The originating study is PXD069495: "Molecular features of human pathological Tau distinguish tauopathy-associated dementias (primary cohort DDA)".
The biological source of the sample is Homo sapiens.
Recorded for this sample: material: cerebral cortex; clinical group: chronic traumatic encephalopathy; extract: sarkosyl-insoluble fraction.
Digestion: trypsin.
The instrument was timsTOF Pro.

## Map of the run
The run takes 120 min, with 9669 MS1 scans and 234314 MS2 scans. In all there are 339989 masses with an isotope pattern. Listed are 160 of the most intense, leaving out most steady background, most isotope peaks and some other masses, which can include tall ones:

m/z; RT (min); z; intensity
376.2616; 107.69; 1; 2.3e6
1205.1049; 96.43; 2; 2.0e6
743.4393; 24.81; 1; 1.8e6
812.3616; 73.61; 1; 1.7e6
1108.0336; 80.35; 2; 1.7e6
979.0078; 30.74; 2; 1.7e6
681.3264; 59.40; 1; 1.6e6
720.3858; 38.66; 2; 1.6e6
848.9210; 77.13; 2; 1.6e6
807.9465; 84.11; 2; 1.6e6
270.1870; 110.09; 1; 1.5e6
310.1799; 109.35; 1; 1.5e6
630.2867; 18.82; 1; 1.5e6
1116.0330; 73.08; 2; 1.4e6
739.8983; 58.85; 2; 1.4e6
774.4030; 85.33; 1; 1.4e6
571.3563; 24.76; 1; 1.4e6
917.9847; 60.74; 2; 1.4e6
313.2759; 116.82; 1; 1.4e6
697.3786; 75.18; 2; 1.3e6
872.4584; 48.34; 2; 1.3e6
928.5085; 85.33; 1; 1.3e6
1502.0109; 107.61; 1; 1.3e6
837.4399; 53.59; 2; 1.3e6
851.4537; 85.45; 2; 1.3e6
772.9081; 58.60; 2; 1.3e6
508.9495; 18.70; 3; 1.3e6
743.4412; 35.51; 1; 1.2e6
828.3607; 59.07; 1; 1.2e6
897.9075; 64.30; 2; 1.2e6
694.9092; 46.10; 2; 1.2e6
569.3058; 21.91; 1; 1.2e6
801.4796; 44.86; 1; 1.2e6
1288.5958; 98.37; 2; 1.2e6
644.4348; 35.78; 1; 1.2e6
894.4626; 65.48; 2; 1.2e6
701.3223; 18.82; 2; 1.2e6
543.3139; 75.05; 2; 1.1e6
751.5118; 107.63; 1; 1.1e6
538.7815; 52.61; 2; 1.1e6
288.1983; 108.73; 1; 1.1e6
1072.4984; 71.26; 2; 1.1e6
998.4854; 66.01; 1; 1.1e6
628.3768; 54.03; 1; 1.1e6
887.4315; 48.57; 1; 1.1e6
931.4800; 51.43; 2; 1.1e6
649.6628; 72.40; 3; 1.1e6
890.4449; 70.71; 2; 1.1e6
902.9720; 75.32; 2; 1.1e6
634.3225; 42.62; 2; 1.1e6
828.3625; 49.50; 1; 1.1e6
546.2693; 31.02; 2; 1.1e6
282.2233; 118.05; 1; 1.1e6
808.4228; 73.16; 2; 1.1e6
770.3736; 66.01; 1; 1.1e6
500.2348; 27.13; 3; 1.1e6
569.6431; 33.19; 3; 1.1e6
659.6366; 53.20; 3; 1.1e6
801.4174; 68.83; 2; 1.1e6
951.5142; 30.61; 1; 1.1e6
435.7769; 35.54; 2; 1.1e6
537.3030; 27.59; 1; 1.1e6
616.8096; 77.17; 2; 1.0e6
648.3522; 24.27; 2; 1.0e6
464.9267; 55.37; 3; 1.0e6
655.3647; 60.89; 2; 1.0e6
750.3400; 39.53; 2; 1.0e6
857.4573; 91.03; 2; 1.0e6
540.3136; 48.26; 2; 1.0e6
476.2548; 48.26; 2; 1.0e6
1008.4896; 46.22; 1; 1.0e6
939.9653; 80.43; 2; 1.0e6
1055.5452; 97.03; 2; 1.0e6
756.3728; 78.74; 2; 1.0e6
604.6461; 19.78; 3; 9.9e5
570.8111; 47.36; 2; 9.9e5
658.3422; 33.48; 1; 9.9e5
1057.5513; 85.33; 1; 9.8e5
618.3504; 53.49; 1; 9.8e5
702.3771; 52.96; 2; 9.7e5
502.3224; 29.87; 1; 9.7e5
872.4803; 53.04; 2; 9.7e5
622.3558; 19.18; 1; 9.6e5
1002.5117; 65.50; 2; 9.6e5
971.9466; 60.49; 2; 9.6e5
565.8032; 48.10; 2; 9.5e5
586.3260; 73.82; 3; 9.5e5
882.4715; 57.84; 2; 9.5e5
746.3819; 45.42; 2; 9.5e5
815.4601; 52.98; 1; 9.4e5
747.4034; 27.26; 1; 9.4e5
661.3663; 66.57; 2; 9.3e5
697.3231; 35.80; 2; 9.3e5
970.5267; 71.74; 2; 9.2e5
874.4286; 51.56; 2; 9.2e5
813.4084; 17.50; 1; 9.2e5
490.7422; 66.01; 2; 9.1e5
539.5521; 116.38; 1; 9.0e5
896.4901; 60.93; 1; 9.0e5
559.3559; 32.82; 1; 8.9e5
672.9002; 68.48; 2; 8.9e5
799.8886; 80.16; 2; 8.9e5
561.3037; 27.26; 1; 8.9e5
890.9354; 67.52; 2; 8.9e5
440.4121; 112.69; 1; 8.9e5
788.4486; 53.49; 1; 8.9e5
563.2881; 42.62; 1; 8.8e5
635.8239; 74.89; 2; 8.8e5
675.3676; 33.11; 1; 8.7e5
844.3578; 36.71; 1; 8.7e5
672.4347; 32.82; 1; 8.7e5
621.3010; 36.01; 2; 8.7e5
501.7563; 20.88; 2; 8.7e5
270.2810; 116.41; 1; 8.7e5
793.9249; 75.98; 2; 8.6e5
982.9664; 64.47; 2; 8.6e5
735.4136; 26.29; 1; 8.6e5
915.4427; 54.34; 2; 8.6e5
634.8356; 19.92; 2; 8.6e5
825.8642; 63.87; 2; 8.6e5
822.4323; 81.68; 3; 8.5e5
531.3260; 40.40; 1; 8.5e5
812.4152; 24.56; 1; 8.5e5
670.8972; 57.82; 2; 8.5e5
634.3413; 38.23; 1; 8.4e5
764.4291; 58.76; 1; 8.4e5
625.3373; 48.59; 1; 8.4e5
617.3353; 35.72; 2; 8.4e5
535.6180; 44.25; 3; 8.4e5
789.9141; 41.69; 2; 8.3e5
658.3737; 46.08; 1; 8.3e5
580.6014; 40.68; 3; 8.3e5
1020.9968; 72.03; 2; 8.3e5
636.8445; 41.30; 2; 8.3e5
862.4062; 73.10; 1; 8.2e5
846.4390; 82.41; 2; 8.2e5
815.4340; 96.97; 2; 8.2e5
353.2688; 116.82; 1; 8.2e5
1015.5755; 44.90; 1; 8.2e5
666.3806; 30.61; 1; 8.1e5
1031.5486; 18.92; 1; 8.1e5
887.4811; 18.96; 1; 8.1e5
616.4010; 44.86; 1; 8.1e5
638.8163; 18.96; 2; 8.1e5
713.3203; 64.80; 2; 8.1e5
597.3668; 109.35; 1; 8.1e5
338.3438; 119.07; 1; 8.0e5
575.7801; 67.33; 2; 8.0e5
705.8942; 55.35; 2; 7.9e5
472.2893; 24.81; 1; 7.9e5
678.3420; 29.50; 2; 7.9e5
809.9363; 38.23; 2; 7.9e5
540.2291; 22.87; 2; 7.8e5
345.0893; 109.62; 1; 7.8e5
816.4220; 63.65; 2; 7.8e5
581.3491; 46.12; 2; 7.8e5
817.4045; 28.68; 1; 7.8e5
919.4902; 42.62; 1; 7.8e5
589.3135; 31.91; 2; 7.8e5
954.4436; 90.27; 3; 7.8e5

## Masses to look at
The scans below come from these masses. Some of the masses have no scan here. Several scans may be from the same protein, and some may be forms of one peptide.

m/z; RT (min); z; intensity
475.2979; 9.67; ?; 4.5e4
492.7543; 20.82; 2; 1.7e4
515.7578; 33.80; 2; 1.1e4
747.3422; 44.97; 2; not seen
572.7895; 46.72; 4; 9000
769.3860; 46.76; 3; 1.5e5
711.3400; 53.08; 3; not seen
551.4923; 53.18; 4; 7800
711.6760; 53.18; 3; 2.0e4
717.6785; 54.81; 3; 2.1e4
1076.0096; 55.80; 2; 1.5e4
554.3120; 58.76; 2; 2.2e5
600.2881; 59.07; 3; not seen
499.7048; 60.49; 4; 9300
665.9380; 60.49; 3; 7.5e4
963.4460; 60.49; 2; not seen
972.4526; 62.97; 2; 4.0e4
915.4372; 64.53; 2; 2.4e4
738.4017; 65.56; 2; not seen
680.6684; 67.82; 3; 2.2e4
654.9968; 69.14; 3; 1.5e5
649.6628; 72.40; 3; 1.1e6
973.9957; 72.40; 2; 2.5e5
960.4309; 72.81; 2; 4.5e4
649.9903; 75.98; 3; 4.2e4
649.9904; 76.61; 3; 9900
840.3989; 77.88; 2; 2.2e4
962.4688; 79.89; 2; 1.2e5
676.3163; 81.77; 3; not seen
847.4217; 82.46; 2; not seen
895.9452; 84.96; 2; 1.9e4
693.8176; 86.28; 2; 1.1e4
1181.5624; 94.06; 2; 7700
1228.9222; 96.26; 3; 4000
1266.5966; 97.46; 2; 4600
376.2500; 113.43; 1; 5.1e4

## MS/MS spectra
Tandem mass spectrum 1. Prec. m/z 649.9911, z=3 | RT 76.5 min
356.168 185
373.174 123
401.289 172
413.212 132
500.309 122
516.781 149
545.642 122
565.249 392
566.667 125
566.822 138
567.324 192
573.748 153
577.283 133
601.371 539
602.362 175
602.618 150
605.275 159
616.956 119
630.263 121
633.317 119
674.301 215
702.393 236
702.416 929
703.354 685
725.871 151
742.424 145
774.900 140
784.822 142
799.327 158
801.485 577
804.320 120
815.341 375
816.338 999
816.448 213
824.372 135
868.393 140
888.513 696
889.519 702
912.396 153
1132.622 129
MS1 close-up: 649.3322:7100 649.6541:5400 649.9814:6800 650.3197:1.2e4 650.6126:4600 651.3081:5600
Peak assignments:
- 401.289: y3 +LIR
- 601.371: y5 +EA
- 702.416: y6 +T
- 801.485: y7 +V
- 888.513: y8 +S
- 1132.622: y10 +PF
- 566.822: y10 2+
- 816.338: b7
- 674.301: b12 2+
- 565.249: b10-H2O 2+
- 567.324: y10 2+ 13C
- 889.519: y8 13C
Proposed peptide: RPSAN(+0.98)C(+71.04)DPFSVTEALIR (25%) / R(+0.98)PSANC(+71.04)DPFSVTEALIR (5%) / RPSANC(+71.04)DPFSVTEALIR with an M+1 precursor (5%) / something else (65%)
Source protein: Glutamine synthetase (GLUL, P15104), if the peptide is right

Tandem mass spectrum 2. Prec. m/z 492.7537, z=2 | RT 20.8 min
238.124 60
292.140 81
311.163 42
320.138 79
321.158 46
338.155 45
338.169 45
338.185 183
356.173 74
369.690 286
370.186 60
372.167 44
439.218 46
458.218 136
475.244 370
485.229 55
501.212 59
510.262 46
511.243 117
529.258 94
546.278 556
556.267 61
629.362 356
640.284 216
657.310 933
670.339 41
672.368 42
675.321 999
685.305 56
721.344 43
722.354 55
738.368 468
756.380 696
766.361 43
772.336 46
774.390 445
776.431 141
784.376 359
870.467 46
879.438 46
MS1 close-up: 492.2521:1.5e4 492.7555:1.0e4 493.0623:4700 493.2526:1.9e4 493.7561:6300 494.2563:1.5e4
Peak assignments:
- 338.185: y2 +YR
- 475.244: y3 +H
- 546.278: y4 +A
- 675.321: y5 +E
- 338.169: y5 2+
- 774.390: y6 +V
- 439.218: b4
- 510.262: b5 +A
- 321.158: y2-NH3
- 458.218: y3-NH3
- 529.258: y4-NH3
- 657.310: y5-H2O
- 756.380: y6-H2O
- 372.167: internal AHY
- 501.212: internal EAHY
Proposed peptide: D(-18.01)IVEAHYR (45%) / DIVE(-18.01)AHYR (45%)
Too few site-determining ions to place the modification firmly.
Source protein: Glutamine synthetase (GLUL, P15104)

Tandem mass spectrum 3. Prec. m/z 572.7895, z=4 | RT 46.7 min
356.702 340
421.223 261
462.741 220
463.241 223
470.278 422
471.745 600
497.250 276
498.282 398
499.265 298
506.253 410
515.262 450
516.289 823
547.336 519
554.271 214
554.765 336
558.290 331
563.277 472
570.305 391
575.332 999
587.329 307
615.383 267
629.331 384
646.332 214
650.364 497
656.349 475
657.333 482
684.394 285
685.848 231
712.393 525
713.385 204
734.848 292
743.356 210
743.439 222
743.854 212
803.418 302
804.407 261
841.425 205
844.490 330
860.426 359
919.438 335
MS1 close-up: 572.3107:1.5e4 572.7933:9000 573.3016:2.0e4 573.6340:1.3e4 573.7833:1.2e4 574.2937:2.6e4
Peak assignments:
- 516.289: y5
- 587.329: y6 +A
- 656.349: y7 +S(-18.01)
- 803.418: y8 +F
- 575.332: b5
- 712.393: b6 +H
- 356.702: b6 2+
- 841.425: b7 +E
- 421.223: b7 2+
- 471.745: b8 2+ +T
- 515.262: b9 2+ +S
- 685.848: b12 2+ +NIN
- 743.356: b13 2+ +D
- 499.265: y5-NH3
- 570.305: y6-NH3
- 462.741: b8-H2O 2+
- 506.253: b9-H2O 2+
- 563.277: b10-H2O 2+
- 734.848: b13-NH3 2+
- 547.336: a5
- 684.394: a6
- 463.241: b8-H2O 2+ 13C
- 743.854: b13 2+ 13C
Proposed peptide: RLTGFHETSNINDFS(-18.01)AGVANR (85%) / something else (15%)
Source protein: Glutamine synthetase (GLUL, P15104)

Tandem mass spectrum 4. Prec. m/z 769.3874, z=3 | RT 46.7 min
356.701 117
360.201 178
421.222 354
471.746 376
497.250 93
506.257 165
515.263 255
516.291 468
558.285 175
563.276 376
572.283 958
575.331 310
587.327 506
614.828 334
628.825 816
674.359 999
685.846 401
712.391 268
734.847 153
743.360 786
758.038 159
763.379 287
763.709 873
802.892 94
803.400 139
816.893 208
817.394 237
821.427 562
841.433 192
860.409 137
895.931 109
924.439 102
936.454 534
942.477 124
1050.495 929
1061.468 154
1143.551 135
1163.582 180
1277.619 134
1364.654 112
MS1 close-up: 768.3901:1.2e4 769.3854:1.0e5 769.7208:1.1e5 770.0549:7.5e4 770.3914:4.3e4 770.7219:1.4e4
Relative to scan 3, the neutral mass is about 18.01 Da heavier. Recurring here: that scan's b7, b7 2+, b8 2+, b9 2+, b12 2+, b13 2+, y5 and y6. Moved by the same mass: scan 3's y7 to 674.359, y8 to 821.427.
Peak assignments:
- 360.201: y3 +ANR
- 516.291: y5 +GV
- 587.327: y6 +A
- 674.359: y7 +S
- 821.427: y8 +F
- 936.454: y9 +D
- 1050.495: y10 +N
- 1163.582: y11 +I
- 1277.619: y12 +N
- 1364.654: y13 +S
- 575.331: b5
- 712.391: b6 +H
- 356.701: b6 2+
- 841.433: b7 +E
- 421.222: b7 2+
- 942.477: b8 +T
- 471.746: b8 2+
- 515.263: b9 2+ +S
- 1143.551: b10 +N
- 572.283: b10 2+
- 628.825: b11 2+ +I
- 685.846: b12 2+ +N
- 743.360: b13 2+ +D
- 816.893: b14 2+ +F
- 860.409: b15 2+ +S
- 895.931: b16 2+ +A
- 924.439: b17 2+ +G
- 506.257: b9-H2O 2+
- 563.276: b10-H2O 2+
- 734.847: b13-NH3 2+
- 763.379: prec-H2O 3+
- 763.709: prec-NH3 3+
- 817.394: b14 2+ 13C
Proposed peptide: RLTGFHETSNINDFSAGVANR (99%)
Source protein: Glutamine synthetase (GLUL, P15104)

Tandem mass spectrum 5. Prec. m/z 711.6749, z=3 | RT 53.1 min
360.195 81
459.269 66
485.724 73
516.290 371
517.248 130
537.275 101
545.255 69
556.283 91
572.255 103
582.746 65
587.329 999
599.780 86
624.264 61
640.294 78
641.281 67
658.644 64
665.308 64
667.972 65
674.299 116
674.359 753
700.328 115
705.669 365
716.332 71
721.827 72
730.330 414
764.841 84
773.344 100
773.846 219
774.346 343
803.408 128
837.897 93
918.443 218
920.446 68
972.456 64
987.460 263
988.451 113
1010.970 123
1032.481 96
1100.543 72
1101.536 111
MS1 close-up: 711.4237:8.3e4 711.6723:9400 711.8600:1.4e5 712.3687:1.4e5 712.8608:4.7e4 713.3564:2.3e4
Peak assignments:
- 360.195: y3 +ANR
- 459.269: y4 +V
- 516.290: y5 +G
- 587.329: y6 +A
- 674.359: y7 +S
- 517.248: y10 2+ +N(-17.03)DF
- 640.294: y18 3+
- 556.283: b5
- 987.460: b9
- 1100.543: b10 +I
- 730.330: b13 2+ +N(-17.03)DF
- 773.846: b14 2+ +S
- 803.408: y8-H2O
- 918.443: y9-H2O
- 665.308: y13-H2O 2+
- 716.332: y14-NH3 2+
- 485.724: b9-NH3 2+
- 721.827: b13-NH3 2+
- 764.841: b14-H2O 2+
- 705.669: prec-H2O 3+
- 774.346: b14 2+ 13C
Proposed peptide: LTGFHETSNIN(-17.03)DFSAGVANR (35%) / something else (65%)
Source protein: Glutamine synthetase (GLUL, P15104), if the peptide is right

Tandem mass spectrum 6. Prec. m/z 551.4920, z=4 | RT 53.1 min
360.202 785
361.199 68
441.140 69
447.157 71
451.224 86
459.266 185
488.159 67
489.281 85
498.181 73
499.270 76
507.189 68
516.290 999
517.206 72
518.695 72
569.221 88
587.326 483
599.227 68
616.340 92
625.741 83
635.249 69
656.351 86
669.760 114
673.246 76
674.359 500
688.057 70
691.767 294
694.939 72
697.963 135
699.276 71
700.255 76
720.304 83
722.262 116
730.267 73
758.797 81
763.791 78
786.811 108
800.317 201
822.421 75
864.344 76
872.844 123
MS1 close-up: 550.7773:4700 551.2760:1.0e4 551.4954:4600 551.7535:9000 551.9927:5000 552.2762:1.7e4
Peak assignments:
- 360.202: y3 +ANR
- 459.266: y4 +V
- 516.290: y5 +G
- 587.326: y6 +A
- 674.359: y7 +S
- 691.767: b12 2+
- 872.844: b16 2+
- 499.270: y5-NH3
- 656.351: y7-H2O
- 625.741: b11-NH3 2+
Proposed peptide: LTGFHETSNINDFSAGVANR + an iron(III) ion in place of three protons (+52.911 Da) (site open) (40%) / something else (60%)
Source protein: Glutamine synthetase (GLUL, P15104), if the peptide is right

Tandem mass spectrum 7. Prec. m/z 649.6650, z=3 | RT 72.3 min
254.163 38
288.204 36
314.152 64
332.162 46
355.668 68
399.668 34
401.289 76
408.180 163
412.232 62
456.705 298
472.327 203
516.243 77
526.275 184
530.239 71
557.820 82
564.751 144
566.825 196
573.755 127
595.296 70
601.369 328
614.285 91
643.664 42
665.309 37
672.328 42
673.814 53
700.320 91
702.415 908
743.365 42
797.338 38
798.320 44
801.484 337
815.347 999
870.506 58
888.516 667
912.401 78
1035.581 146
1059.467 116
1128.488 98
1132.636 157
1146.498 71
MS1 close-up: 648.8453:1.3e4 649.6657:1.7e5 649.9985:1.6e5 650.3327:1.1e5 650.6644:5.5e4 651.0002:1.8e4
Peak assignments:
- 288.204: y2 +IR
- 401.289: y3 +L
- 472.327: y4 +A
- 601.369: y5 +E
- 702.415: y6 +T
- 801.484: y7 +V
- 888.516: y8 +S
- 1035.581: y9 +F
- 1132.636: y10 +P
- 566.825: y10 2+
- 254.163: b2 +RP
- 412.232: b4 +SA
- 526.275: b5 +N
- 700.320: b6 +C(+71.04)
- 815.347: b7 +D
- 408.180: b7 2+
- 912.401: b8 +P
- 456.705: b8 2+
- 1059.467: b9 +F
- 530.239: b9 2+
- 1146.498: b10 +S
- 573.755: b10 2+
- 673.814: b12 2+ +VT
- 870.506: y8-H2O
- 557.820: y10-H2O 2+
- 797.338: b7-H2O
- 798.320: b7-NH3
- 399.668: b7-NH3 2+
- 1128.488: b10-H2O
- 564.751: b10-H2O 2+
- 614.285: b11-H2O 2+
- 672.328: a6
- 643.664: prec-H2O 3+
- 314.152: internal PFS-H2O
- 332.162: internal PFS
Proposed peptide: RPSANC(+71.04)DPFSVTEALIR (99%)
Source protein: Glutamine synthetase (GLUL, P15104)

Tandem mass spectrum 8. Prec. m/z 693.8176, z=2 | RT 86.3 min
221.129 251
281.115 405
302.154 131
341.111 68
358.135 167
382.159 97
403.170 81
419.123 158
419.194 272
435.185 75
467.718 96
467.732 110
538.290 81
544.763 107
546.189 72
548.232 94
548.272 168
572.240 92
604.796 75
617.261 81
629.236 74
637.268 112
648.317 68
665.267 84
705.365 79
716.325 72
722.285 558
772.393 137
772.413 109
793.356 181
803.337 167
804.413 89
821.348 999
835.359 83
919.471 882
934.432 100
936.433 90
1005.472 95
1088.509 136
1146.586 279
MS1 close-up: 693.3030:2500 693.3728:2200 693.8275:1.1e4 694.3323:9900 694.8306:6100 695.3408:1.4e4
Peak assignments:
- 281.115: y2 +FD
- 382.159: y3 +T
- 403.170: b3 +VC(+71.04)E
- 665.267: b5 +DF
- 722.285: b6 +G
- 821.348: b7 +V
- 934.432: b8 +I
- 1005.472: b9 +A
- 435.185: y4-H2O
- 548.272: y5-H2O
- 803.337: b7-H2O
- 1088.509: b10-H2O
- 637.268: a5
- 793.356: a7
- 419.123: internal C(+71.04)ED
- 419.194: internal DFGV
Proposed peptide: VC(+71.04)EDFGVIATFD (99%)
Source protein: Glutamine synthetase (GLUL, P15104)

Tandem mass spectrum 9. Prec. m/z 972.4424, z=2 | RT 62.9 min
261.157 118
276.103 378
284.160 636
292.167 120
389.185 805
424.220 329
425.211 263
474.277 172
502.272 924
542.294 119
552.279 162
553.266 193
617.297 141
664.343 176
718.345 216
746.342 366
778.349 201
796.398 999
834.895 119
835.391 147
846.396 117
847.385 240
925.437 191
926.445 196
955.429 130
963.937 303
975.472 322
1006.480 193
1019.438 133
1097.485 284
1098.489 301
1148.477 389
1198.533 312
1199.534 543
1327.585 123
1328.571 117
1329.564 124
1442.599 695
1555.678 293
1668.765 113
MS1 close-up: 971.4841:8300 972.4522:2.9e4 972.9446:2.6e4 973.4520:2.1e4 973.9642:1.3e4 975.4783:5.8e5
Peak assignments:
- 261.157: y2 +KN
- 424.220: y3 +Y
- 552.279: y4 +Q
- 796.398: y6 +PF
- 925.437: y7 +E
- 1097.485: y9 +GD
- 1198.533: y10 +T
- 1327.585: y11 +E
- 1442.599: y12 +N(+0.98)
- 1555.678: y13 +L
- 778.349: y13 2+
- 1668.765: y14 +L
- 834.895: y14 2+
- 276.103: b2 +TC(+71.04)
- 389.185: b3 +L
- 502.272: b4 +L
- 617.297: b5 +N(+0.98)
- 746.342: b6 +E
- 847.385: b7 +T
- 1019.438: b9 +GD
- 1148.477: b10 +E
- 474.277: a4
- 718.345: a6
- 963.937: prec-NH3 2+
- 292.167: internal YK
- 664.343: internal PFQYK
- 835.391: y14 2+ 13C
- 926.445: y7 13C
- 1098.489: y9 13C
Proposed peptide: TC(+71.04)LLN(+0.98)ETGDEPFQYKN (99%)
Source protein: Glutamine synthetase (GLUL, P15104)

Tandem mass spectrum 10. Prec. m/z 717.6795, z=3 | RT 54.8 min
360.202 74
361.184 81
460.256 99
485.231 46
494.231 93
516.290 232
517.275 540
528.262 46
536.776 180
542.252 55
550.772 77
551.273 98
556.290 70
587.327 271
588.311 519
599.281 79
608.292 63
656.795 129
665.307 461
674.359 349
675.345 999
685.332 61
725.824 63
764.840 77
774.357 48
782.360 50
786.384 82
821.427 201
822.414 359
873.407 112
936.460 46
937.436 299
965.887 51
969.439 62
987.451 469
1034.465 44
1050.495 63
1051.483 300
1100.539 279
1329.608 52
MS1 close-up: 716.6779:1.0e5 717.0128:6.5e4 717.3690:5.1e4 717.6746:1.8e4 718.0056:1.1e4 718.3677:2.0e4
Peak assignments:
- 361.184: y3 +AN(+0.98)R
- 460.256: y4 +V
- 517.275: y5 +G
- 588.311: y6 +A
- 675.345: y7 +S
- 822.414: y8 +F
- 937.436: y9 +D
- 1051.483: y10 +N
- 556.290: b5
- 685.332: b6 +E
- 786.384: b7 +T
- 873.407: b8 +S
- 987.451: b9 +N
- 494.231: b9 2+
- 1100.539: b10 +I
- 550.772: b10 2+
- 1329.608: b12 +ND
- 665.307: b12 2+
- 782.360: b14 2+ +FS
- 1034.465: y10-NH3
- 969.439: b9-H2O
- 485.231: b9-H2O 2+
- 599.281: b11-NH3 2+
- 656.795: b12-NH3 2+
- 551.273: b10 2+ 13C
Proposed peptide: LTGFHETSNINDFSAGVAN(+0.98)R (95%)
Source protein: Glutamine synthetase (GLUL, P15104)

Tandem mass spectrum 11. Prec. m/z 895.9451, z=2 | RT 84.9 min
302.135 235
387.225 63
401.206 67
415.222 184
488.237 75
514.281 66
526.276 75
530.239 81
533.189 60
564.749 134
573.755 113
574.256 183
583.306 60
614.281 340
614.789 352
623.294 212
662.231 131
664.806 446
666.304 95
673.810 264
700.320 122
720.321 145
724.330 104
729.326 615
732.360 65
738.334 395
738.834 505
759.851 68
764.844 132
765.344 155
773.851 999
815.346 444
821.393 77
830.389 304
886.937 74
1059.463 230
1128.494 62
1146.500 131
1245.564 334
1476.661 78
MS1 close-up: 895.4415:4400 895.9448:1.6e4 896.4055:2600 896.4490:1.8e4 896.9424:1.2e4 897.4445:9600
Compared with scan 7, the neutral mass is about 156.10 Da lighter. Shared peaks include that scan's b5, b6, b7, b9, b9 2+, b10, b10 2+ and b12 2+.
Peak assignments:
- 526.276: b5
- 700.320: b6 +C(+71.04)
- 815.346: b7 +D
- 1059.463: b9 +PF
- 530.239: b9 2+
- 1146.500: b10 +S
- 573.755: b10 2+
- 1245.564: b11 +V
- 623.294: b11 2+
- 673.810: b12 2+ +T
- 738.334: b13 2+ +E
- 773.851: b14 2+ +A
- 830.389: b15 2+ +L
- 1128.494: b10-H2O
- 564.749: b10-H2O 2+
- 614.281: b11-H2O 2+
- 664.806: b12-H2O 2+
- 729.326: b13-H2O 2+
- 764.844: b14-H2O 2+
- 765.344: b14-NH3 2+
- 821.393: b15-H2O 2+
- 886.937: prec-H2O 2+
- 302.135: internal TEA
- 401.206: internal VTEA
- 415.222: internal TEAL
- 738.834: b13 2+ 13C
Proposed peptide: RPSANC(+71.04)DPFSVTEALI (99%)
Source protein: Glutamine synthetase (GLUL, P15104)

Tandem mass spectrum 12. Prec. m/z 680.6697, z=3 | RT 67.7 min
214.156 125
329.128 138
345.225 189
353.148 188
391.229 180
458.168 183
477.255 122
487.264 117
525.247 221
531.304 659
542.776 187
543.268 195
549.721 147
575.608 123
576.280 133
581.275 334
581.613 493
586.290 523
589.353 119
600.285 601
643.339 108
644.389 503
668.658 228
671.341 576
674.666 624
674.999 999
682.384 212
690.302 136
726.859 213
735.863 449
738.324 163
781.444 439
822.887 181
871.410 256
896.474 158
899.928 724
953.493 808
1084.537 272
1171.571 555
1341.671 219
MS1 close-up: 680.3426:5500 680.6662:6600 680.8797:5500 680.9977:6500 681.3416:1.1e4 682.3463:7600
Peak assignments:
- 345.225: y3 +VAR
- 531.304: y4 +W
- 644.389: y5 +L
- 781.444: y6 +H
- 391.229: y6 2+
- 896.474: y7 +D
- 953.493: y8 +G
- 477.255: y8 2+
- 1084.537: y9 +M
- 542.776: y9 2+
- 1171.571: y10 +S
- 586.290: y10 2+
- 1341.671: y12 +GI
- 671.341: y12 2+
- 735.863: y13 2+ +E
- 822.887: y14 2+ +C(+71.04)
- 871.410: y15 2+ +P
- 581.275: y15 3+
- 899.928: y16 2+ +G
- 600.285: y16 3+
- 726.859: y13-H2O 2+
- 738.324: b7-H2O
- 214.156: a2
- 674.666: prec-H2O 3+
- 674.999: prec-NH3 3+
- 329.128: internal GPC(+71.04)
- 458.168: internal GPC(+71.04)E
- 581.613: y15 3+ 13C
Proposed peptide: QIGPC(+71.04)EGISMGDHLWVAR (99%)
Source protein: Glutamine synthetase (GLUL, P15104)

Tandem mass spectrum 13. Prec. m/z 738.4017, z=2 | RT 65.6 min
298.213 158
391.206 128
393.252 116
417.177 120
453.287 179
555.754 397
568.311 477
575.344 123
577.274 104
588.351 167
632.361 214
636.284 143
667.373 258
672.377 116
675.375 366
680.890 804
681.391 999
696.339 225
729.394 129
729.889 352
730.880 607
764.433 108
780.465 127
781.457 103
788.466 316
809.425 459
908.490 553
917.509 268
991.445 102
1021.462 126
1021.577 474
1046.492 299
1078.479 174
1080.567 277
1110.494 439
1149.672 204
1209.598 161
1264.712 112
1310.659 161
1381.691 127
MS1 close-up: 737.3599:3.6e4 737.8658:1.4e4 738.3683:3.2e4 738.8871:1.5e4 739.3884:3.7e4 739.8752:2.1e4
Peak assignments:
- 393.252: y3 +VFK
- 696.339: y5 +C(+71.04)E
- 809.425: y6 +L
- 908.490: y7 +V
- 1021.577: y8 +L
- 1149.672: y9 +K
- 575.344: y9 2+
- 632.361: y10 2+ +N
- 680.890: y11 2+ +P
- 568.311: b5
- 667.373: b6 +V
- 780.465: b7 +L
- 672.377: y11-NH3 2+
- 729.394: prec-H2O 2+
- 729.889: prec-NH3 2+
- 453.287: internal PNKL
- 681.391: y11 2+ 13C
Proposed peptide: DPNKLVLC(+71.04)EVFK (99%)
Source protein: Glutamine synthetase (GLUL, P15104)

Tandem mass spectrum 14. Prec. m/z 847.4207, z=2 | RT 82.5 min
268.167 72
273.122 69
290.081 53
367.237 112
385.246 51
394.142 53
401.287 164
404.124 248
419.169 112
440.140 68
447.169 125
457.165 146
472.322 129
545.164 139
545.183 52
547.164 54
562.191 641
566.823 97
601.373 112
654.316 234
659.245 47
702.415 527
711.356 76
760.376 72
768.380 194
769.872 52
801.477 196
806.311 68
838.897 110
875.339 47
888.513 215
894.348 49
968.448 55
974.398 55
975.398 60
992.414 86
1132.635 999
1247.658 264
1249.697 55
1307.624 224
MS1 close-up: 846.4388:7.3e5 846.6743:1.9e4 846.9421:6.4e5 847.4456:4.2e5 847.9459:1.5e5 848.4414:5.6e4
Compared with scan 7, the neutral mass is about 253.15 Da lighter. Recurring here: that scan's y3, y4, y5, y6, y7, y8, y10 and y10 2+. Shifted by that mass: scan 7's b5 to 273.122 (b3 here), b6 to 447.169 (b4 here), b7 to 562.191 (b5 here), b8 to 659.245 (b6 here), b9 to 806.311 (b7 here).
Peak assignments:
- 401.287: y3 +LIR
- 472.322: y4 +A
- 601.373: y5 +E
- 702.415: y6 +T
- 801.477: y7 +V
- 888.513: y8 +S
- 1132.635: y10 +PF
- 566.823: y10 2+
- 1247.658: y11 +D
- 711.356: y12 2+ +C(+71.04)
- 768.380: y13 2+ +N
- 273.122: b3 +SAN
- 447.169: b4 +C(+71.04)
- 562.191: b5 +D
- 659.245: b6 +P
- 806.311: b7 +F
- 992.414: b9 +SV
- 545.164: b5-NH3
- 875.339: b8-H2O
- 974.398: b9-H2O
- 975.398: b9-NH3
- 419.169: a4
- 838.897: prec-NH3 2+
- 290.081: internal C(+71.04)D
- 404.124: internal NC(+71.04)D
Proposed peptide: SANC(+71.04)DPFSVTEALIR (99%)
Source protein: Glutamine synthetase (GLUL, P15104)

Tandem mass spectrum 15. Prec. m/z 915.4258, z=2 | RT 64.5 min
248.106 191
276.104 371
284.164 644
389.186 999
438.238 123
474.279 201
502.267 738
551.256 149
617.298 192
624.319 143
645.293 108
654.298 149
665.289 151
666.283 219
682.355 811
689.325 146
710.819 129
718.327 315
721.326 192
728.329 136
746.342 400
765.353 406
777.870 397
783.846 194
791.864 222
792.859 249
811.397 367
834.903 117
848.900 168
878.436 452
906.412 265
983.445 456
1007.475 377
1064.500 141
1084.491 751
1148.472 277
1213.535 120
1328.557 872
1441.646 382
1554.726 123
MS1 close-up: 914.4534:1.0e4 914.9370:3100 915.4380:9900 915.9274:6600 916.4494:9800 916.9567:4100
Relative to scan 9, the neutral mass is about 114.03 Da lighter. Shared peaks include that scan's b2, b3, b4, b5, b6 and b10. Shifted by that mass: scan 9's y4 to 438.238 (y3 here), y6 to 682.355 (y5 here), y7 to 811.397 (y6 here), y9 to 983.445 (y8 here), y10 to 1084.491 (y9 here).
Peak assignments:
- 438.238: y3 +QYK
- 682.355: y5 +PF
- 811.397: y6 +E
- 983.445: y8 +GD
- 1084.491: y9 +T
- 1213.535: y10 +E
- 1328.557: y11 +N(+0.98)
- 1441.646: y12 +L
- 721.326: y12 2+
- 1554.726: y13 +L
- 777.870: y13 2+
- 276.104: b2 +TC(+71.04)
- 389.186: b3 +L
- 502.267: b4 +L
- 617.298: b5 +N(+0.98)
- 746.342: b6 +E
- 1148.472: b10
- 728.329: b6-H2O
- 248.106: a2
- 906.412: prec-H2O 2+
Proposed peptide: TC(+71.04)LLN(+0.98)ETGDEPFQYK (99%)
Source protein: Glutamine synthetase (GLUL, P15104)

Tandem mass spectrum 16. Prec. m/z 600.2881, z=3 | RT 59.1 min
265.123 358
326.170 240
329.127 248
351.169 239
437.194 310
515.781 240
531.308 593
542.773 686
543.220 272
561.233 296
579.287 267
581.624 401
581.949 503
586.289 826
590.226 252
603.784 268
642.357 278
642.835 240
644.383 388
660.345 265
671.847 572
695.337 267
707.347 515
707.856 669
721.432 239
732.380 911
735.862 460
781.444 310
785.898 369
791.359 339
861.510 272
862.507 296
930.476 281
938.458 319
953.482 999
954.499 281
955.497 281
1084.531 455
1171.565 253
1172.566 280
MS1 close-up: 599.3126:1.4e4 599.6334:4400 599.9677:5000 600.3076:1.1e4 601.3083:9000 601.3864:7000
Compared with scan 12, this peptide measures about 241.14 Da lighter. Recurring here: scan 12's y5, y6, y8, y9, y9 2+, y10, y10 2+ and y13 2+.
Peak assignments:
- 531.308: y4
- 644.383: y5 +L
- 781.444: y6 +H
- 953.482: y8 +GD
- 1084.531: y9 +M
- 542.773: y9 2+
- 1171.565: y10 +S
- 586.289: y10 2+
- 642.835: y11 2+ +I
- 735.862: y13 2+ +EG
- 329.127: b3 +GPC(+71.04)
- 1172.566: y10 13C
Proposed peptide: GPC(+71.04)EGISMGDHLWVAR (99%)
Source protein: Glutamine synthetase (GLUL, P15104)

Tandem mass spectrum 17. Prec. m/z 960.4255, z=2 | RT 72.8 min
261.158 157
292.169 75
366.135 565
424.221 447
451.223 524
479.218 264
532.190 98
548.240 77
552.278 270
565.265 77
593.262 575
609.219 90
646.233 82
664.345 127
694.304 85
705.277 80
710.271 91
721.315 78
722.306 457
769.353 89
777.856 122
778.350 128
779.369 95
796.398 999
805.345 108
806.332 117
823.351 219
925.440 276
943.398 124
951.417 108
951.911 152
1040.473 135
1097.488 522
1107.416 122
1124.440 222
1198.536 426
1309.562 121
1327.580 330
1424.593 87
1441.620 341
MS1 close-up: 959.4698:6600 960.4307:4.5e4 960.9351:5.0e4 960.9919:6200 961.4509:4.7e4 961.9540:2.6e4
Relative to scan 9, this peptide measures about 24.03 Da lighter. Recurring here: that scan's y2, y3, y4, y6, y7, y9, y10 and y11. Moved by the same mass: scan 9's b5 to 593.262, b6 to 722.306, b7 to 823.351, b10 to 1124.440.
Peak assignments:
- 261.158: y2 +KN
- 424.221: y3 +Y
- 552.278: y4 +Q
- 796.398: y6 +PF
- 925.440: y7 +E
- 1040.473: y8 +D
- 1097.488: y9 +G
- 1198.536: y10 +T
- 1327.580: y11 +E
- 1441.620: y12 +N
- 721.315: y12 2+
- 777.856: y13 2+ +L
- 366.135: b3 +TC(+47.98)L
- 479.218: b4 +L
- 593.262: b5 +N
- 722.306: b6 +E
- 823.351: b7 +T
- 1124.440: b10 +GDE
- 779.369: y6-NH3
- 1309.562: y11-H2O
- 1424.593: y12-NH3
- 769.353: y13-NH3 2+
- 705.277: b6-NH3
- 805.345: b7-H2O
- 806.332: b7-NH3
- 1107.416: b10-NH3
- 451.223: a4
- 565.265: a5
- 694.304: a6
- 951.417: prec-H2O 2+
- 951.911: prec-NH3 2+
- 664.345: internal PFQYK
- 778.350: y13 2+ 13C
Proposed peptide: TC(+47.98)LLNETGDEPFQYKN (85%) / something else (15%)
Source protein: Glutamine synthetase (GLUL, P15104)

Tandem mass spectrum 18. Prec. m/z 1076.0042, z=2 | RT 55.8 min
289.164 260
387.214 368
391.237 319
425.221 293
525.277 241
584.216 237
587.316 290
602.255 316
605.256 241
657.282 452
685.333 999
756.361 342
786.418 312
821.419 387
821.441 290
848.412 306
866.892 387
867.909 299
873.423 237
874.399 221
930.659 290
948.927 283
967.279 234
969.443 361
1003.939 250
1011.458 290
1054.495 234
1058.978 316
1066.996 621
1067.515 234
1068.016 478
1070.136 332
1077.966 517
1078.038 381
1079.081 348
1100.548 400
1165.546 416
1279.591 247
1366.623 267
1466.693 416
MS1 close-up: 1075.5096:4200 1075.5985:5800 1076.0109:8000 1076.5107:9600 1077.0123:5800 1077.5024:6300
Peak assignments:
- 289.164: y2 +NR
- 587.316: y6
- 821.419: y8 +FS
- 1466.693: y14
- 866.892: y16 2+ +HE
- 685.333: b6
- 873.423: b8 +TS
- 1100.548: b10 +NI
- 969.443: b9-H2O
- 657.282: b12-NH3 2+
- 1066.996: prec-H2O 2+
- 1067.515: prec-NH3 2+
- 1068.016: prec-NH3 2+ 13C
Proposed peptide: LTGFHETSNIN(+0.98)DFSAGVANR (25%) / LTGFHETSN(+0.98)INDFSAGVANR (10%) / something else (65%)
Too few site-determining ions to place the modification firmly.
Source protein: Glutamine synthetase (GLUL, P15104), if the peptide is right

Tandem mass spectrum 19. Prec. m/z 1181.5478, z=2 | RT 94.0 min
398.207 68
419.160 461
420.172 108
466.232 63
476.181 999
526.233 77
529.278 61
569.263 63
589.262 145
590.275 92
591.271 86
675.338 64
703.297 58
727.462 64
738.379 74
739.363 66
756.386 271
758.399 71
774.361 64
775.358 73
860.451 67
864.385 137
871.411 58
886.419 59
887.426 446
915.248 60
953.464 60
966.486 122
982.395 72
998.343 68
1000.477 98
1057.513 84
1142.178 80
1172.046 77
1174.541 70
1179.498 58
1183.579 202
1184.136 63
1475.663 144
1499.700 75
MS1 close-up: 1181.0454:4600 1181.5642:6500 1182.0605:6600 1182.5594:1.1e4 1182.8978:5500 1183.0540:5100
Peak assignments:
- 419.160: y3 +PC(+71.04)E
- 476.181: y4 +G
- 589.262: y5 +I
- 864.385: y7 +FQ
- 1179.498: y9 +WE
- 1475.663: y12 +PAQ
- 756.386: b8
- 887.426: b9 +M
- 1183.579: b12 +PAQ
- 738.379: b8-H2O
- 739.363: b8-NH3
- 966.486: b10-H2O
Proposed peptide: IAGTNAEVMPAQWEFQIGPC(+71.04)E (90%)
Source protein: Glutamine synthetase (GLUL, P15104)

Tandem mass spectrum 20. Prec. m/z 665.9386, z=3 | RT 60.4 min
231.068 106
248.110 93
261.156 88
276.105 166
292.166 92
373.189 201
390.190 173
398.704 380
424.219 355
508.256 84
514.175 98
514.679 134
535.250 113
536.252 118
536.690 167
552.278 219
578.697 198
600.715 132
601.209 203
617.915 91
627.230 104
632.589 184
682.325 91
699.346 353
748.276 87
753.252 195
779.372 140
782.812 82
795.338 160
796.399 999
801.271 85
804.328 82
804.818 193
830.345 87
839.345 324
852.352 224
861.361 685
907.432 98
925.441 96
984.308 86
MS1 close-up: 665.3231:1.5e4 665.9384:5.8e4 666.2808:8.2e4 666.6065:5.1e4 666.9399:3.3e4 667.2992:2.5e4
Relative to scan 9, this peptide measures about 51.92 Da heavier. The peaks in common include scan 9's b2, y2, y3, y4, y6 and y7.
Peak assignments:
- 261.156: y2 +KN
- 424.219: y3 +Y
- 552.278: y4 +Q
- 699.346: y5 +F
- 796.399: y6 +P
- 398.704: y6 2+
- 925.441: y7 +E
- 276.105: b2 +TC(+71.04)
- 535.250: y4-NH3
- 682.325: y5-NH3
- 779.372: y6-NH3
- 390.190: y6-NH3 2+
- 907.432: y7-H2O
- 292.166: internal YK
- 373.189: internal PFQ
- 536.252: internal PFQY
Proposed peptide: TC(+71.04)LLNETGDEPFQYKN, carrying an iron(III) ion in place of three protons (+52.911 Da) at an undetermined site (90%)
Source protein: Glutamine synthetase (GLUL, P15104)

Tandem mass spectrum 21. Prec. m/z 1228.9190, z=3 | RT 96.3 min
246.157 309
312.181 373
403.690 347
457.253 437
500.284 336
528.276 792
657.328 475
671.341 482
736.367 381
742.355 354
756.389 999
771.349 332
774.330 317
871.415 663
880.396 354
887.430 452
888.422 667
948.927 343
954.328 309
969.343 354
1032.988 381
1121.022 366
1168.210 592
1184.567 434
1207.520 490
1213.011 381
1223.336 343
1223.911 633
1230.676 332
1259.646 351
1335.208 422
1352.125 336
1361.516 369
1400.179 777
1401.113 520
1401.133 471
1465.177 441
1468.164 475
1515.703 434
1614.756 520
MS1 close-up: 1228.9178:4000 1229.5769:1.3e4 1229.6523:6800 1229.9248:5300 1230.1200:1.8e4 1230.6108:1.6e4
Peak assignments:
- 246.157: y2 +AR
- 671.341: y12 2+
- 871.415: y15 2+ +PC(+71.04)E
- 1465.177: y25 2+
- 1614.756: y28 2+ +AEV
- 528.276: b6
- 657.328: b7 +E
- 756.389: b8 +V
- 887.430: b9 +M
- 500.284: a6
Proposed peptide: IAGTNAEVMPAQWEFQIGPC(+71.04)EGISMGDHLWVAR (90%)
Source protein: Glutamine synthetase (GLUL, P15104)

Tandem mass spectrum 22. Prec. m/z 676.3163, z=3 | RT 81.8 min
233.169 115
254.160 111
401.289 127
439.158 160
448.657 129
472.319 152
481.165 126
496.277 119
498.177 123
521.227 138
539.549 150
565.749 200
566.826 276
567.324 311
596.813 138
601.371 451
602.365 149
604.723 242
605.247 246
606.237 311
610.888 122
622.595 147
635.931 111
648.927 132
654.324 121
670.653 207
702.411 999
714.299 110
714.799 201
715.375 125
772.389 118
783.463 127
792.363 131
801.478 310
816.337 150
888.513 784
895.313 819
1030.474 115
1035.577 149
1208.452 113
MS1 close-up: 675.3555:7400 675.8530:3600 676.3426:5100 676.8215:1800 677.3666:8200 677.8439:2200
Relative to scan 7, the neutral mass is about 79.95 Da heavier. Shared peaks include that scan's y3, y4, y5, y6, y7, y8, y9 and y10 2+. Shifted by that mass: that scan's b5 to 606.237, b7 to 895.313.
Peak assignments:
- 401.289: y3 +LIR
- 472.319: y4 +A
- 601.371: y5 +E
- 702.411: y6 +T
- 801.478: y7 +V
- 888.513: y8 +S
- 1035.577: y9 +F
- 566.826: y10 2+ +P
- 254.160: b2 +RP
- 606.237: b5 +S(+79.97)AN
- 895.313: b7 +C(+71.04)D
- 783.463: y7-H2O
- 439.158: b7-H2O 2+
- 521.227: b9-H3PO4 2+
- 1208.452: b10-H2O
- 604.723: b10-H2O 2+
- 567.324: y10 2+ 13C
Proposed peptide: RPS(+79.97)ANC(+71.04)DPFSVTEALIR (95%)
Source protein: Glutamine synthetase (GLUL, P15104)

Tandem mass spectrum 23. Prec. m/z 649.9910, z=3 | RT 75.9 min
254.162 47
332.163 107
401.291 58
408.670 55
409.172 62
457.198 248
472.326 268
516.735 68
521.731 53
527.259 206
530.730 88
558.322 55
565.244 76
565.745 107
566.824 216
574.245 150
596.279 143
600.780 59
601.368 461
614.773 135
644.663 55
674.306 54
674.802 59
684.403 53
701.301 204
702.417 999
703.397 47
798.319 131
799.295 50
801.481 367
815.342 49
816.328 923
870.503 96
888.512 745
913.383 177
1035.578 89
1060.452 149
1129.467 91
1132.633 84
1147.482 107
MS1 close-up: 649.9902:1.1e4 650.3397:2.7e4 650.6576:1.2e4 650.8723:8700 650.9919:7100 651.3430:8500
Compared with scan 7, the neutral mass is about 0.98 Da heavier. Shared peaks include scan 7's y4, y5, y6, y7, y8, y9, y10 and y10 2+. Moved by the same mass, divided by the ion's charge: that scan's b5 to 527.259, b6 to 701.301, b7 to 816.328, b7 2+ to 408.670, b8 to 913.383.
Peak assignments:
- 401.291: y3 +LIR
- 472.326: y4 +A
- 601.368: y5 +E
- 702.417: y6 +T
- 801.481: y7 +V
- 888.512: y8 +S
- 1035.578: y9 +F
- 1132.633: y10 +P
- 566.824: y10 2+
- 254.162: b2 +RP
- 527.259: b5 +SAN(+0.98)
- 701.301: b6 +C(+71.04)
- 816.328: b7 +D
- 408.670: b7 2+
- 913.383: b8 +P
- 457.198: b8 2+
- 1060.452: b9 +F
- 530.730: b9 2+
- 1147.482: b10 +S
- 574.245: b10 2+
- 674.306: b12 2+ +VT
- 684.403: y6-H2O
- 870.503: y8-H2O
- 798.319: b7-H2O
- 799.295: b7-NH3
- 521.731: b9-H2O 2+
- 1129.467: b10-H2O
- 565.244: b10-H2O 2+
- 614.773: b11-H2O 2+
- 332.163: internal PFS
- 674.802: b12 2+ 13C
Proposed peptide: RPSAN(+0.98)C(+71.04)DPFSVTEALIR (95%)
Source protein: Glutamine synthetase (GLUL, P15104)

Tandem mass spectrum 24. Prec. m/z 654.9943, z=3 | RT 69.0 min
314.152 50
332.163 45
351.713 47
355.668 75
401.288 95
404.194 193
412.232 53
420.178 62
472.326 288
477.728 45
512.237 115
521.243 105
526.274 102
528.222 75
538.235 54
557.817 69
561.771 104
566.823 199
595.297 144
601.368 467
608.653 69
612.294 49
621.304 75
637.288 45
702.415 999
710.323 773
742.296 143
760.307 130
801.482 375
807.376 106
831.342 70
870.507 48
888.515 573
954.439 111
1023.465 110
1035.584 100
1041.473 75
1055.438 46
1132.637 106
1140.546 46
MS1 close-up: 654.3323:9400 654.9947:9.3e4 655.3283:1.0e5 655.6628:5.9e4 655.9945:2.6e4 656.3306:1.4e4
Peak assignments: -
Proposed peptide: unassigned

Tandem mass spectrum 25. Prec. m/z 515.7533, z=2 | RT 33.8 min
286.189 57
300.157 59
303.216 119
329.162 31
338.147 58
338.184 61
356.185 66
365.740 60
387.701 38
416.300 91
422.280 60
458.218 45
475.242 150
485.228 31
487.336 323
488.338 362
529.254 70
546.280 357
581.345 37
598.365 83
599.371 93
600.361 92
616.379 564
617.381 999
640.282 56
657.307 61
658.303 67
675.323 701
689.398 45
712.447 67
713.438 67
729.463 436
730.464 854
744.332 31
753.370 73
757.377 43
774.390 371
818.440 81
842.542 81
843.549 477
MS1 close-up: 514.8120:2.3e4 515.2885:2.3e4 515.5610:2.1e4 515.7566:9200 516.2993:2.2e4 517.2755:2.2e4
Peak assignments:
- 338.184: y2 +YR
- 475.242: y3 +H
- 546.280: y4 +A
- 675.323: y5 +E
- 774.390: y6 +V
- 387.701: y6 2+
- 356.185: b3 +(+27.99)-DIV
- 485.228: b4 +E
- 458.218: y3-NH3
- 529.254: y4-NH3
- 657.307: y5-H2O
- 658.303: y5-NH3
- 329.162: y5-H2O 2+
- 300.157: internal VEA
- 338.147: internal EAH
Proposed peptide: (+27.99)-DIVEAHYR (65%) / something else (35%)
Source protein: Glutamine synthetase (GLUL, P15104), if the peptide is right

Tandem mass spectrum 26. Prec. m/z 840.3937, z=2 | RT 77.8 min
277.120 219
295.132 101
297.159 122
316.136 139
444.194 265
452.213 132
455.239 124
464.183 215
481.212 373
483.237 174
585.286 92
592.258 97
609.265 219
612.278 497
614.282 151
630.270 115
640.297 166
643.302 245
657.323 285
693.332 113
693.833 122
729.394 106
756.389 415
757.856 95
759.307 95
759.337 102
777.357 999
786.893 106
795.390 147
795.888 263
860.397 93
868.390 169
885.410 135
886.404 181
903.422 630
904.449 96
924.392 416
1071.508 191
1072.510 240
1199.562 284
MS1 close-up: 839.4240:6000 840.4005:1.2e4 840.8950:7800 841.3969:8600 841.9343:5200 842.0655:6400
Peak assignments:
- 295.132: y2 +EF
- 481.212: y3 +W
- 609.265: y4 +Q
- 777.357: y6 +PA
- 924.392: y7 +M(+15.99)
- 657.323: b7
- 756.389: b8 +V
- 903.422: b9 +M(+15.99)
- 1071.508: b11 +PA
- 1199.562: b12 +Q
- 277.120: y2-H2O
- 759.337: y6-H2O
- 860.397: y7-CH4SO
- 640.297: b7-NH3
- 885.410: b9-H2O
- 886.404: b9-NH3
- 444.194: internal M(+15.99)PAQ
- 483.237: internal PAQW
- 612.278: internal PAQWE
- 1072.510: b11 13C
Proposed peptide: IAGTNAEVM(+15.99)PAQWEF (90%)
Source protein: Glutamine synthetase (GLUL, P15104)

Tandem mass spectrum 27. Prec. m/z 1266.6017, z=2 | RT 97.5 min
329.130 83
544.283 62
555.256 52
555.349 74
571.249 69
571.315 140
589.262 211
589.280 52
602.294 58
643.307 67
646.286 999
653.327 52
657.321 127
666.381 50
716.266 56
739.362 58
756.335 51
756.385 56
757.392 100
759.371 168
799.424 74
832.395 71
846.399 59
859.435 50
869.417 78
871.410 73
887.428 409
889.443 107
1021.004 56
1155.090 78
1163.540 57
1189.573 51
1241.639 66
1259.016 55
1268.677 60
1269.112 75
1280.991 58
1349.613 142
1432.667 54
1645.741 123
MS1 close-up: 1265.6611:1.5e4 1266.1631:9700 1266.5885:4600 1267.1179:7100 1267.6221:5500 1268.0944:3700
Compared with scan 19, this peptide measures about 170.11 Da heavier. The peaks in common include that scan's b8 and b9. Shifted by that mass: scan 19's y3 to 589.262 (y5 here), y4 to 646.286 (y6 here), y5 to 759.371 (y7 here), y9 to 1349.613 (y11 here).
Peak assignments:
- 589.262: y5
- 646.286: y6 +G
- 759.371: y7 +I
- 1163.540: y10 +EFQ
- 1349.613: y11 +W
- 657.321: b7
- 756.385: b8 +V
- 887.428: b9 +M
- 1645.741: b15
- 571.249: y5-H2O
- 739.362: b8-NH3
- 869.417: b9-H2O
- 859.435: a9
- 329.130: internal GPC(+71.04)
Proposed peptide: IAGTNAEVMPAQWEFQIGPC(+71.04)EGI (90%)
Source protein: Glutamine synthetase (GLUL, P15104)

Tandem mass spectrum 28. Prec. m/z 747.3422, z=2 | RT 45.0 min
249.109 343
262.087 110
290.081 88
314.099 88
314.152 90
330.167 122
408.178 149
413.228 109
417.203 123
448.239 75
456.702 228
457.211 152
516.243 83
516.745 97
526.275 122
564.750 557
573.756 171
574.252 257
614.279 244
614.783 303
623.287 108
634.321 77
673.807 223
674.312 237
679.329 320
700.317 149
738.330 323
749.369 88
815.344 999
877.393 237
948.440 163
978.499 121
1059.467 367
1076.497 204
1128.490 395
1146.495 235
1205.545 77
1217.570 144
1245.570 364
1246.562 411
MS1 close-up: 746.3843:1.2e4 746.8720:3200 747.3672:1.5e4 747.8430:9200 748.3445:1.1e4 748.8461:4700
Compared with scan 11, the neutral mass is about 297.21 Da lighter. Recurring here: that scan's b6, b7, b9, b10, b10 2+, b11, b11 2+ and b12 2+.
Peak assignments:
- 249.109: y2 +TE
- 679.329: y6
- 526.275: b5
- 700.317: b6 +C(+71.04)
- 815.344: b7 +D
- 408.178: b7 2+
- 456.702: b8 2+ +P
- 1059.467: b9 +F
- 1146.495: b10 +S
- 573.756: b10 2+
- 1245.570: b11 +V
- 623.287: b11 2+
- 673.807: b12 2+ +T
- 330.167: y3-H2O
- 417.203: y4-H2O
- 1128.490: b10-H2O
- 564.750: b10-H2O 2+
- 614.279: b11-H2O 2+
- 614.783: b11-NH3 2+
- 1217.570: a11
- 738.330: prec-H2O 2+
- 262.087: internal C(+71.04)D-CO
- 290.081: internal C(+71.04)D
- 674.312: b12 2+ 13C
Proposed peptide: RPSANC(+71.04)DPFSVTE (99%)
Source protein: Glutamine synthetase (GLUL, P15104)

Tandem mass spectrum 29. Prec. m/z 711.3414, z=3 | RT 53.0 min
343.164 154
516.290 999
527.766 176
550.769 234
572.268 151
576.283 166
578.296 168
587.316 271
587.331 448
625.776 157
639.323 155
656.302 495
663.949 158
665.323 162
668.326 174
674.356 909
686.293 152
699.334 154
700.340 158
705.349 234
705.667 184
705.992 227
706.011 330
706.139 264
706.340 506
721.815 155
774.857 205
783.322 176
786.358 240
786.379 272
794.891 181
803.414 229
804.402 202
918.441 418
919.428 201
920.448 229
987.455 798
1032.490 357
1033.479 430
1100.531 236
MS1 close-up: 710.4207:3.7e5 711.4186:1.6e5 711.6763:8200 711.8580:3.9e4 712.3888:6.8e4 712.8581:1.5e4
Peak assignments:
- 516.290: y5
- 587.331: y6 +A
- 674.356: y7 +S
- 918.441: y9 +D(-18.01)F
- 1032.490: y10 +N
- 343.164: b6 2+
- 786.379: b7 +T
- 987.455: b9 +SN
- 1100.531: b10 +I
- 550.769: b10 2+
- 656.302: b12 2+ +ND(-18.01)
- 803.414: y8-H2O
- 804.402: y8-NH3
- 665.323: y13-NH3 2+
- 705.349: prec-H2O 3+
- 705.667: prec-NH3 3+
Proposed peptide: LTGFHETSNIND(-18.01)FSAGVANR (35%) / something else (65%)
Source protein: Glutamine synthetase (GLUL, P15104), if the peptide is right

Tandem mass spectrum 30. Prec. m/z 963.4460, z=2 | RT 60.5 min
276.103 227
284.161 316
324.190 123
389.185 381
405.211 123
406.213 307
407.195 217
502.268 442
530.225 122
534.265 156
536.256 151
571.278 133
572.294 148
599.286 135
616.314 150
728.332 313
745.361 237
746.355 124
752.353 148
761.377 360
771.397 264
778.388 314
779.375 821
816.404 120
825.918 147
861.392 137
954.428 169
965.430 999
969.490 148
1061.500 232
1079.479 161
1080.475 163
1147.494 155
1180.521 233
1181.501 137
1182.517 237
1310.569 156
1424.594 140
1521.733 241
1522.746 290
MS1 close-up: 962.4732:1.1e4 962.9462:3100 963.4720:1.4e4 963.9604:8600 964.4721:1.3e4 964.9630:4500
Relative to scan 9, this peptide measures about 17.99 Da lighter. The peaks in common include scan 9's b2, b3 and b4. Shifted by that mass: scan 9's y12 to 1424.594.
Peak assignments:
- 407.195: y3 +YKN(-17.03)
- 779.375: y6 +PFQ
- 1080.475: y9 +GDE
- 1181.501: y10 +T
- 1310.569: y11 +E
- 1424.594: y12 +N
- 276.103: b2 +TC(+71.04)
- 389.185: b3 +L
- 502.268: b4 +L
- 616.314: b5 +N
- 745.361: b6 +E
- 1147.494: b10
- 599.286: b5-NH3
- 728.332: b6-NH3
- 954.428: prec-H2O 2+
- 536.256: internal PFQY
Proposed peptide: TC(+71.04)LLNETGDEPFQYKN(-17.03) (60%) / TC(+71.04)LLNETGDEPFQ(-17.03)YKN (10%) / something else (30%)
Too few site-determining ions to place the modification firmly.
Source protein: Glutamine synthetase (GLUL, P15104), if the peptide is right

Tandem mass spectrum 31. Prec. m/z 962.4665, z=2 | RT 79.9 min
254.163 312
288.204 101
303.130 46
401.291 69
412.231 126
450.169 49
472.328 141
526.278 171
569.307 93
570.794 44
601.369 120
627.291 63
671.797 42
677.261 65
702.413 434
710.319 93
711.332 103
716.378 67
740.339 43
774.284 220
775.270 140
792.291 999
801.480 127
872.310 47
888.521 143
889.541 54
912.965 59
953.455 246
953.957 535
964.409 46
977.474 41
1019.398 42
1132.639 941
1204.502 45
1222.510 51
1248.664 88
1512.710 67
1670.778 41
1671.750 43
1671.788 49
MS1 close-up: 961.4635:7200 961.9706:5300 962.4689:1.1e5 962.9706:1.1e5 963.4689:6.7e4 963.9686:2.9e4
Relative to scan 7, the neutral mass is about 23.05 Da lighter. Recurring here: that scan's y2, y3, y4, y5, y6, y7, y8 and y10. Moved by the same mass: that scan's b6 to 677.261, b7 to 792.291.
Peak assignments:
- 288.204: y2 +IR
- 401.291: y3 +L
- 472.328: y4 +A
- 601.369: y5 +E
- 702.413: y6 +T
- 801.480: y7 +V
- 888.521: y8 +S
- 1132.639: y10 +PF
- 1512.710: y13 +NC(+47.98)D
- 1670.778: y15 +SA
- 254.163: b2 +RP
- 412.231: b4 +SA
- 526.278: b5 +N
- 677.261: b6 +C(+47.98)
- 792.291: b7 +D
- 1222.510: b11
- 774.284: b7-H2O
- 775.270: b7-NH3
- 872.310: b8-NH3
- 1019.398: b9-NH3
- 1204.502: b11-H2O
- 953.455: prec-H2O 2+
- 953.957: prec-NH3 2+
- 1671.788: y15 13C
Proposed peptide: RPSANC(+47.98)DPFSVTEALIR (90%)
Source protein: Glutamine synthetase (GLUL, P15104)

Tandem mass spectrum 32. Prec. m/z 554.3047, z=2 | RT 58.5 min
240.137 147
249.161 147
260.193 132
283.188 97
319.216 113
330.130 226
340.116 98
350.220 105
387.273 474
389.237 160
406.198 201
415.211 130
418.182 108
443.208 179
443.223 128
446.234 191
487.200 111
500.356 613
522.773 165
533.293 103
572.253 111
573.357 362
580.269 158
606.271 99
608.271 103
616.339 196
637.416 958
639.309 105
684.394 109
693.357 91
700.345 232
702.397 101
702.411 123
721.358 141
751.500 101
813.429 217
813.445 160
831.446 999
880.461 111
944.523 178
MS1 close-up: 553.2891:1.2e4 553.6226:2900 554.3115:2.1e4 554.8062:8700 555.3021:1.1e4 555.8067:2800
Peak assignments:
- 260.193: y2 +KL
- 389.237: y3 +E
- 573.357: y5 +AI
- 702.397: y6 +E
- 831.446: y7 +E
- 944.523: y8 +I
- 406.198: b3 +YIE
- 606.271: b5 +EA
- 684.394: y6-H2O
- 813.429: y7-H2O
- 249.161: a2
- 443.208: internal IEEA
Proposed peptide: YIEEAIEKL (99%)
Source protein: Glutamine synthetase (GLUL, P15104)

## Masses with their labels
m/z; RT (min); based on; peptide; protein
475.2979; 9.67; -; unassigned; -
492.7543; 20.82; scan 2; D(-18.01)IVEAHYR (site uncertain); GLUL
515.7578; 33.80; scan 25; (+27.99)-DIVEAHYR (uncertain); GLUL, if the peptide is right
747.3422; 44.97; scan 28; RPSANC(+71.04)DPFSVTE; GLUL
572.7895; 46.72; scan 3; RLTGFHETSNINDFS(-18.01)AGVANR; GLUL
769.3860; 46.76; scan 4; RLTGFHETSNINDFSAGVANR; GLUL
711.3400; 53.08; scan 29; LTGFHETSNIND(-18.01)FSAGVANR (only a guess); GLUL, if the peptide is right
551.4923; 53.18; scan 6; LTGFHETSNINDFSAGVANR with an iron(III) ion in place of three protons (+52.911 Da) (unlocalised) (only a guess); GLUL, if the peptide is right
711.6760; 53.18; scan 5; LTGFHETSNIN(-17.03)DFSAGVANR (only a guess); GLUL, if the peptide is right
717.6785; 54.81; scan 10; LTGFHETSNINDFSAGVAN(+0.98)R; GLUL
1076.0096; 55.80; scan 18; LTGFHETSNIN(+0.98)DFSAGVANR (only a guess); GLUL, if the peptide is right
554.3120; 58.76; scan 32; YIEEAIEKL; GLUL
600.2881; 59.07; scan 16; GPC(+71.04)EGISMGDHLWVAR; GLUL
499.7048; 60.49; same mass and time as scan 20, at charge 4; TC(+71.04)LLNETGDEPFQYKN with an iron(III) ion in place of three protons (+52.911 Da); the site is not settled; GLUL
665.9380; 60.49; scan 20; TC(+71.04)LLNETGDEPFQYKN plus an iron(III) ion in place of three protons (+52.911 Da), site not determined; GLUL
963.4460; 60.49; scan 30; TC(+71.04)LLNETGDEPFQYKN(-17.03) (uncertain); GLUL, if the peptide is right
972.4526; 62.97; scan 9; TC(+71.04)LLN(+0.98)ETGDEPFQYKN; GLUL
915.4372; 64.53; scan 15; TC(+71.04)LLN(+0.98)ETGDEPFQYK; GLUL
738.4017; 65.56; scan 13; DPNKLVLC(+71.04)EVFK; GLUL
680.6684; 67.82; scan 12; QIGPC(+71.04)EGISMGDHLWVAR; GLUL
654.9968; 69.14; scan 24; unassigned; -
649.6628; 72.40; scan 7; RPSANC(+71.04)DPFSVTEALIR; GLUL
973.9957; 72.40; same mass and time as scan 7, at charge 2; RPSANC(+71.04)DPFSVTEALIR; GLUL
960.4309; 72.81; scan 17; TC(+47.98)LLNETGDEPFQYKN; GLUL
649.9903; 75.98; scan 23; RPSAN(+0.98)C(+71.04)DPFSVTEALIR; GLUL
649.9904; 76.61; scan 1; RPSAN(+0.98)C(+71.04)DPFSVTEALIR (only a guess); GLUL, if the peptide is right
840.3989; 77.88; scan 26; IAGTNAEVM(+15.99)PAQWEF; GLUL
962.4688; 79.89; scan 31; RPSANC(+47.98)DPFSVTEALIR; GLUL
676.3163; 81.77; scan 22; RPS(+79.97)ANC(+71.04)DPFSVTEALIR; GLUL
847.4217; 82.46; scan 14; SANC(+71.04)DPFSVTEALIR; GLUL
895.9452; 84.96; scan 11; RPSANC(+71.04)DPFSVTEALI; GLUL
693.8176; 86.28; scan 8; VC(+71.04)EDFGVIATFD; GLUL
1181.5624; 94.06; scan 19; IAGTNAEVMPAQWEFQIGPC(+71.04)E; GLUL
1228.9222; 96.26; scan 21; IAGTNAEVMPAQWEFQIGPC(+71.04)EGISMGDHLWVAR; GLUL
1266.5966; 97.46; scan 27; IAGTNAEVMPAQWEFQIGPC(+71.04)EGI; GLUL
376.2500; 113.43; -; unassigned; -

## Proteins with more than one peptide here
- Scans 2, 3, 4, 7, 8, 9, 10, 11, 12, 13, 14, 15, 16, 17, 19, 20, 21, 22, 23, 26, 27, 28, 31 and 32: 18 peptides of Glutamine synthetase (GLUL, P15104). These scans cover residues 92-103, 174-181, 190-222, 228-239, 269-277, 299-319 and 341-373 of its 373 residues. Scans 1, 5, 6, 18, 25, 29 and 30 may belong here too.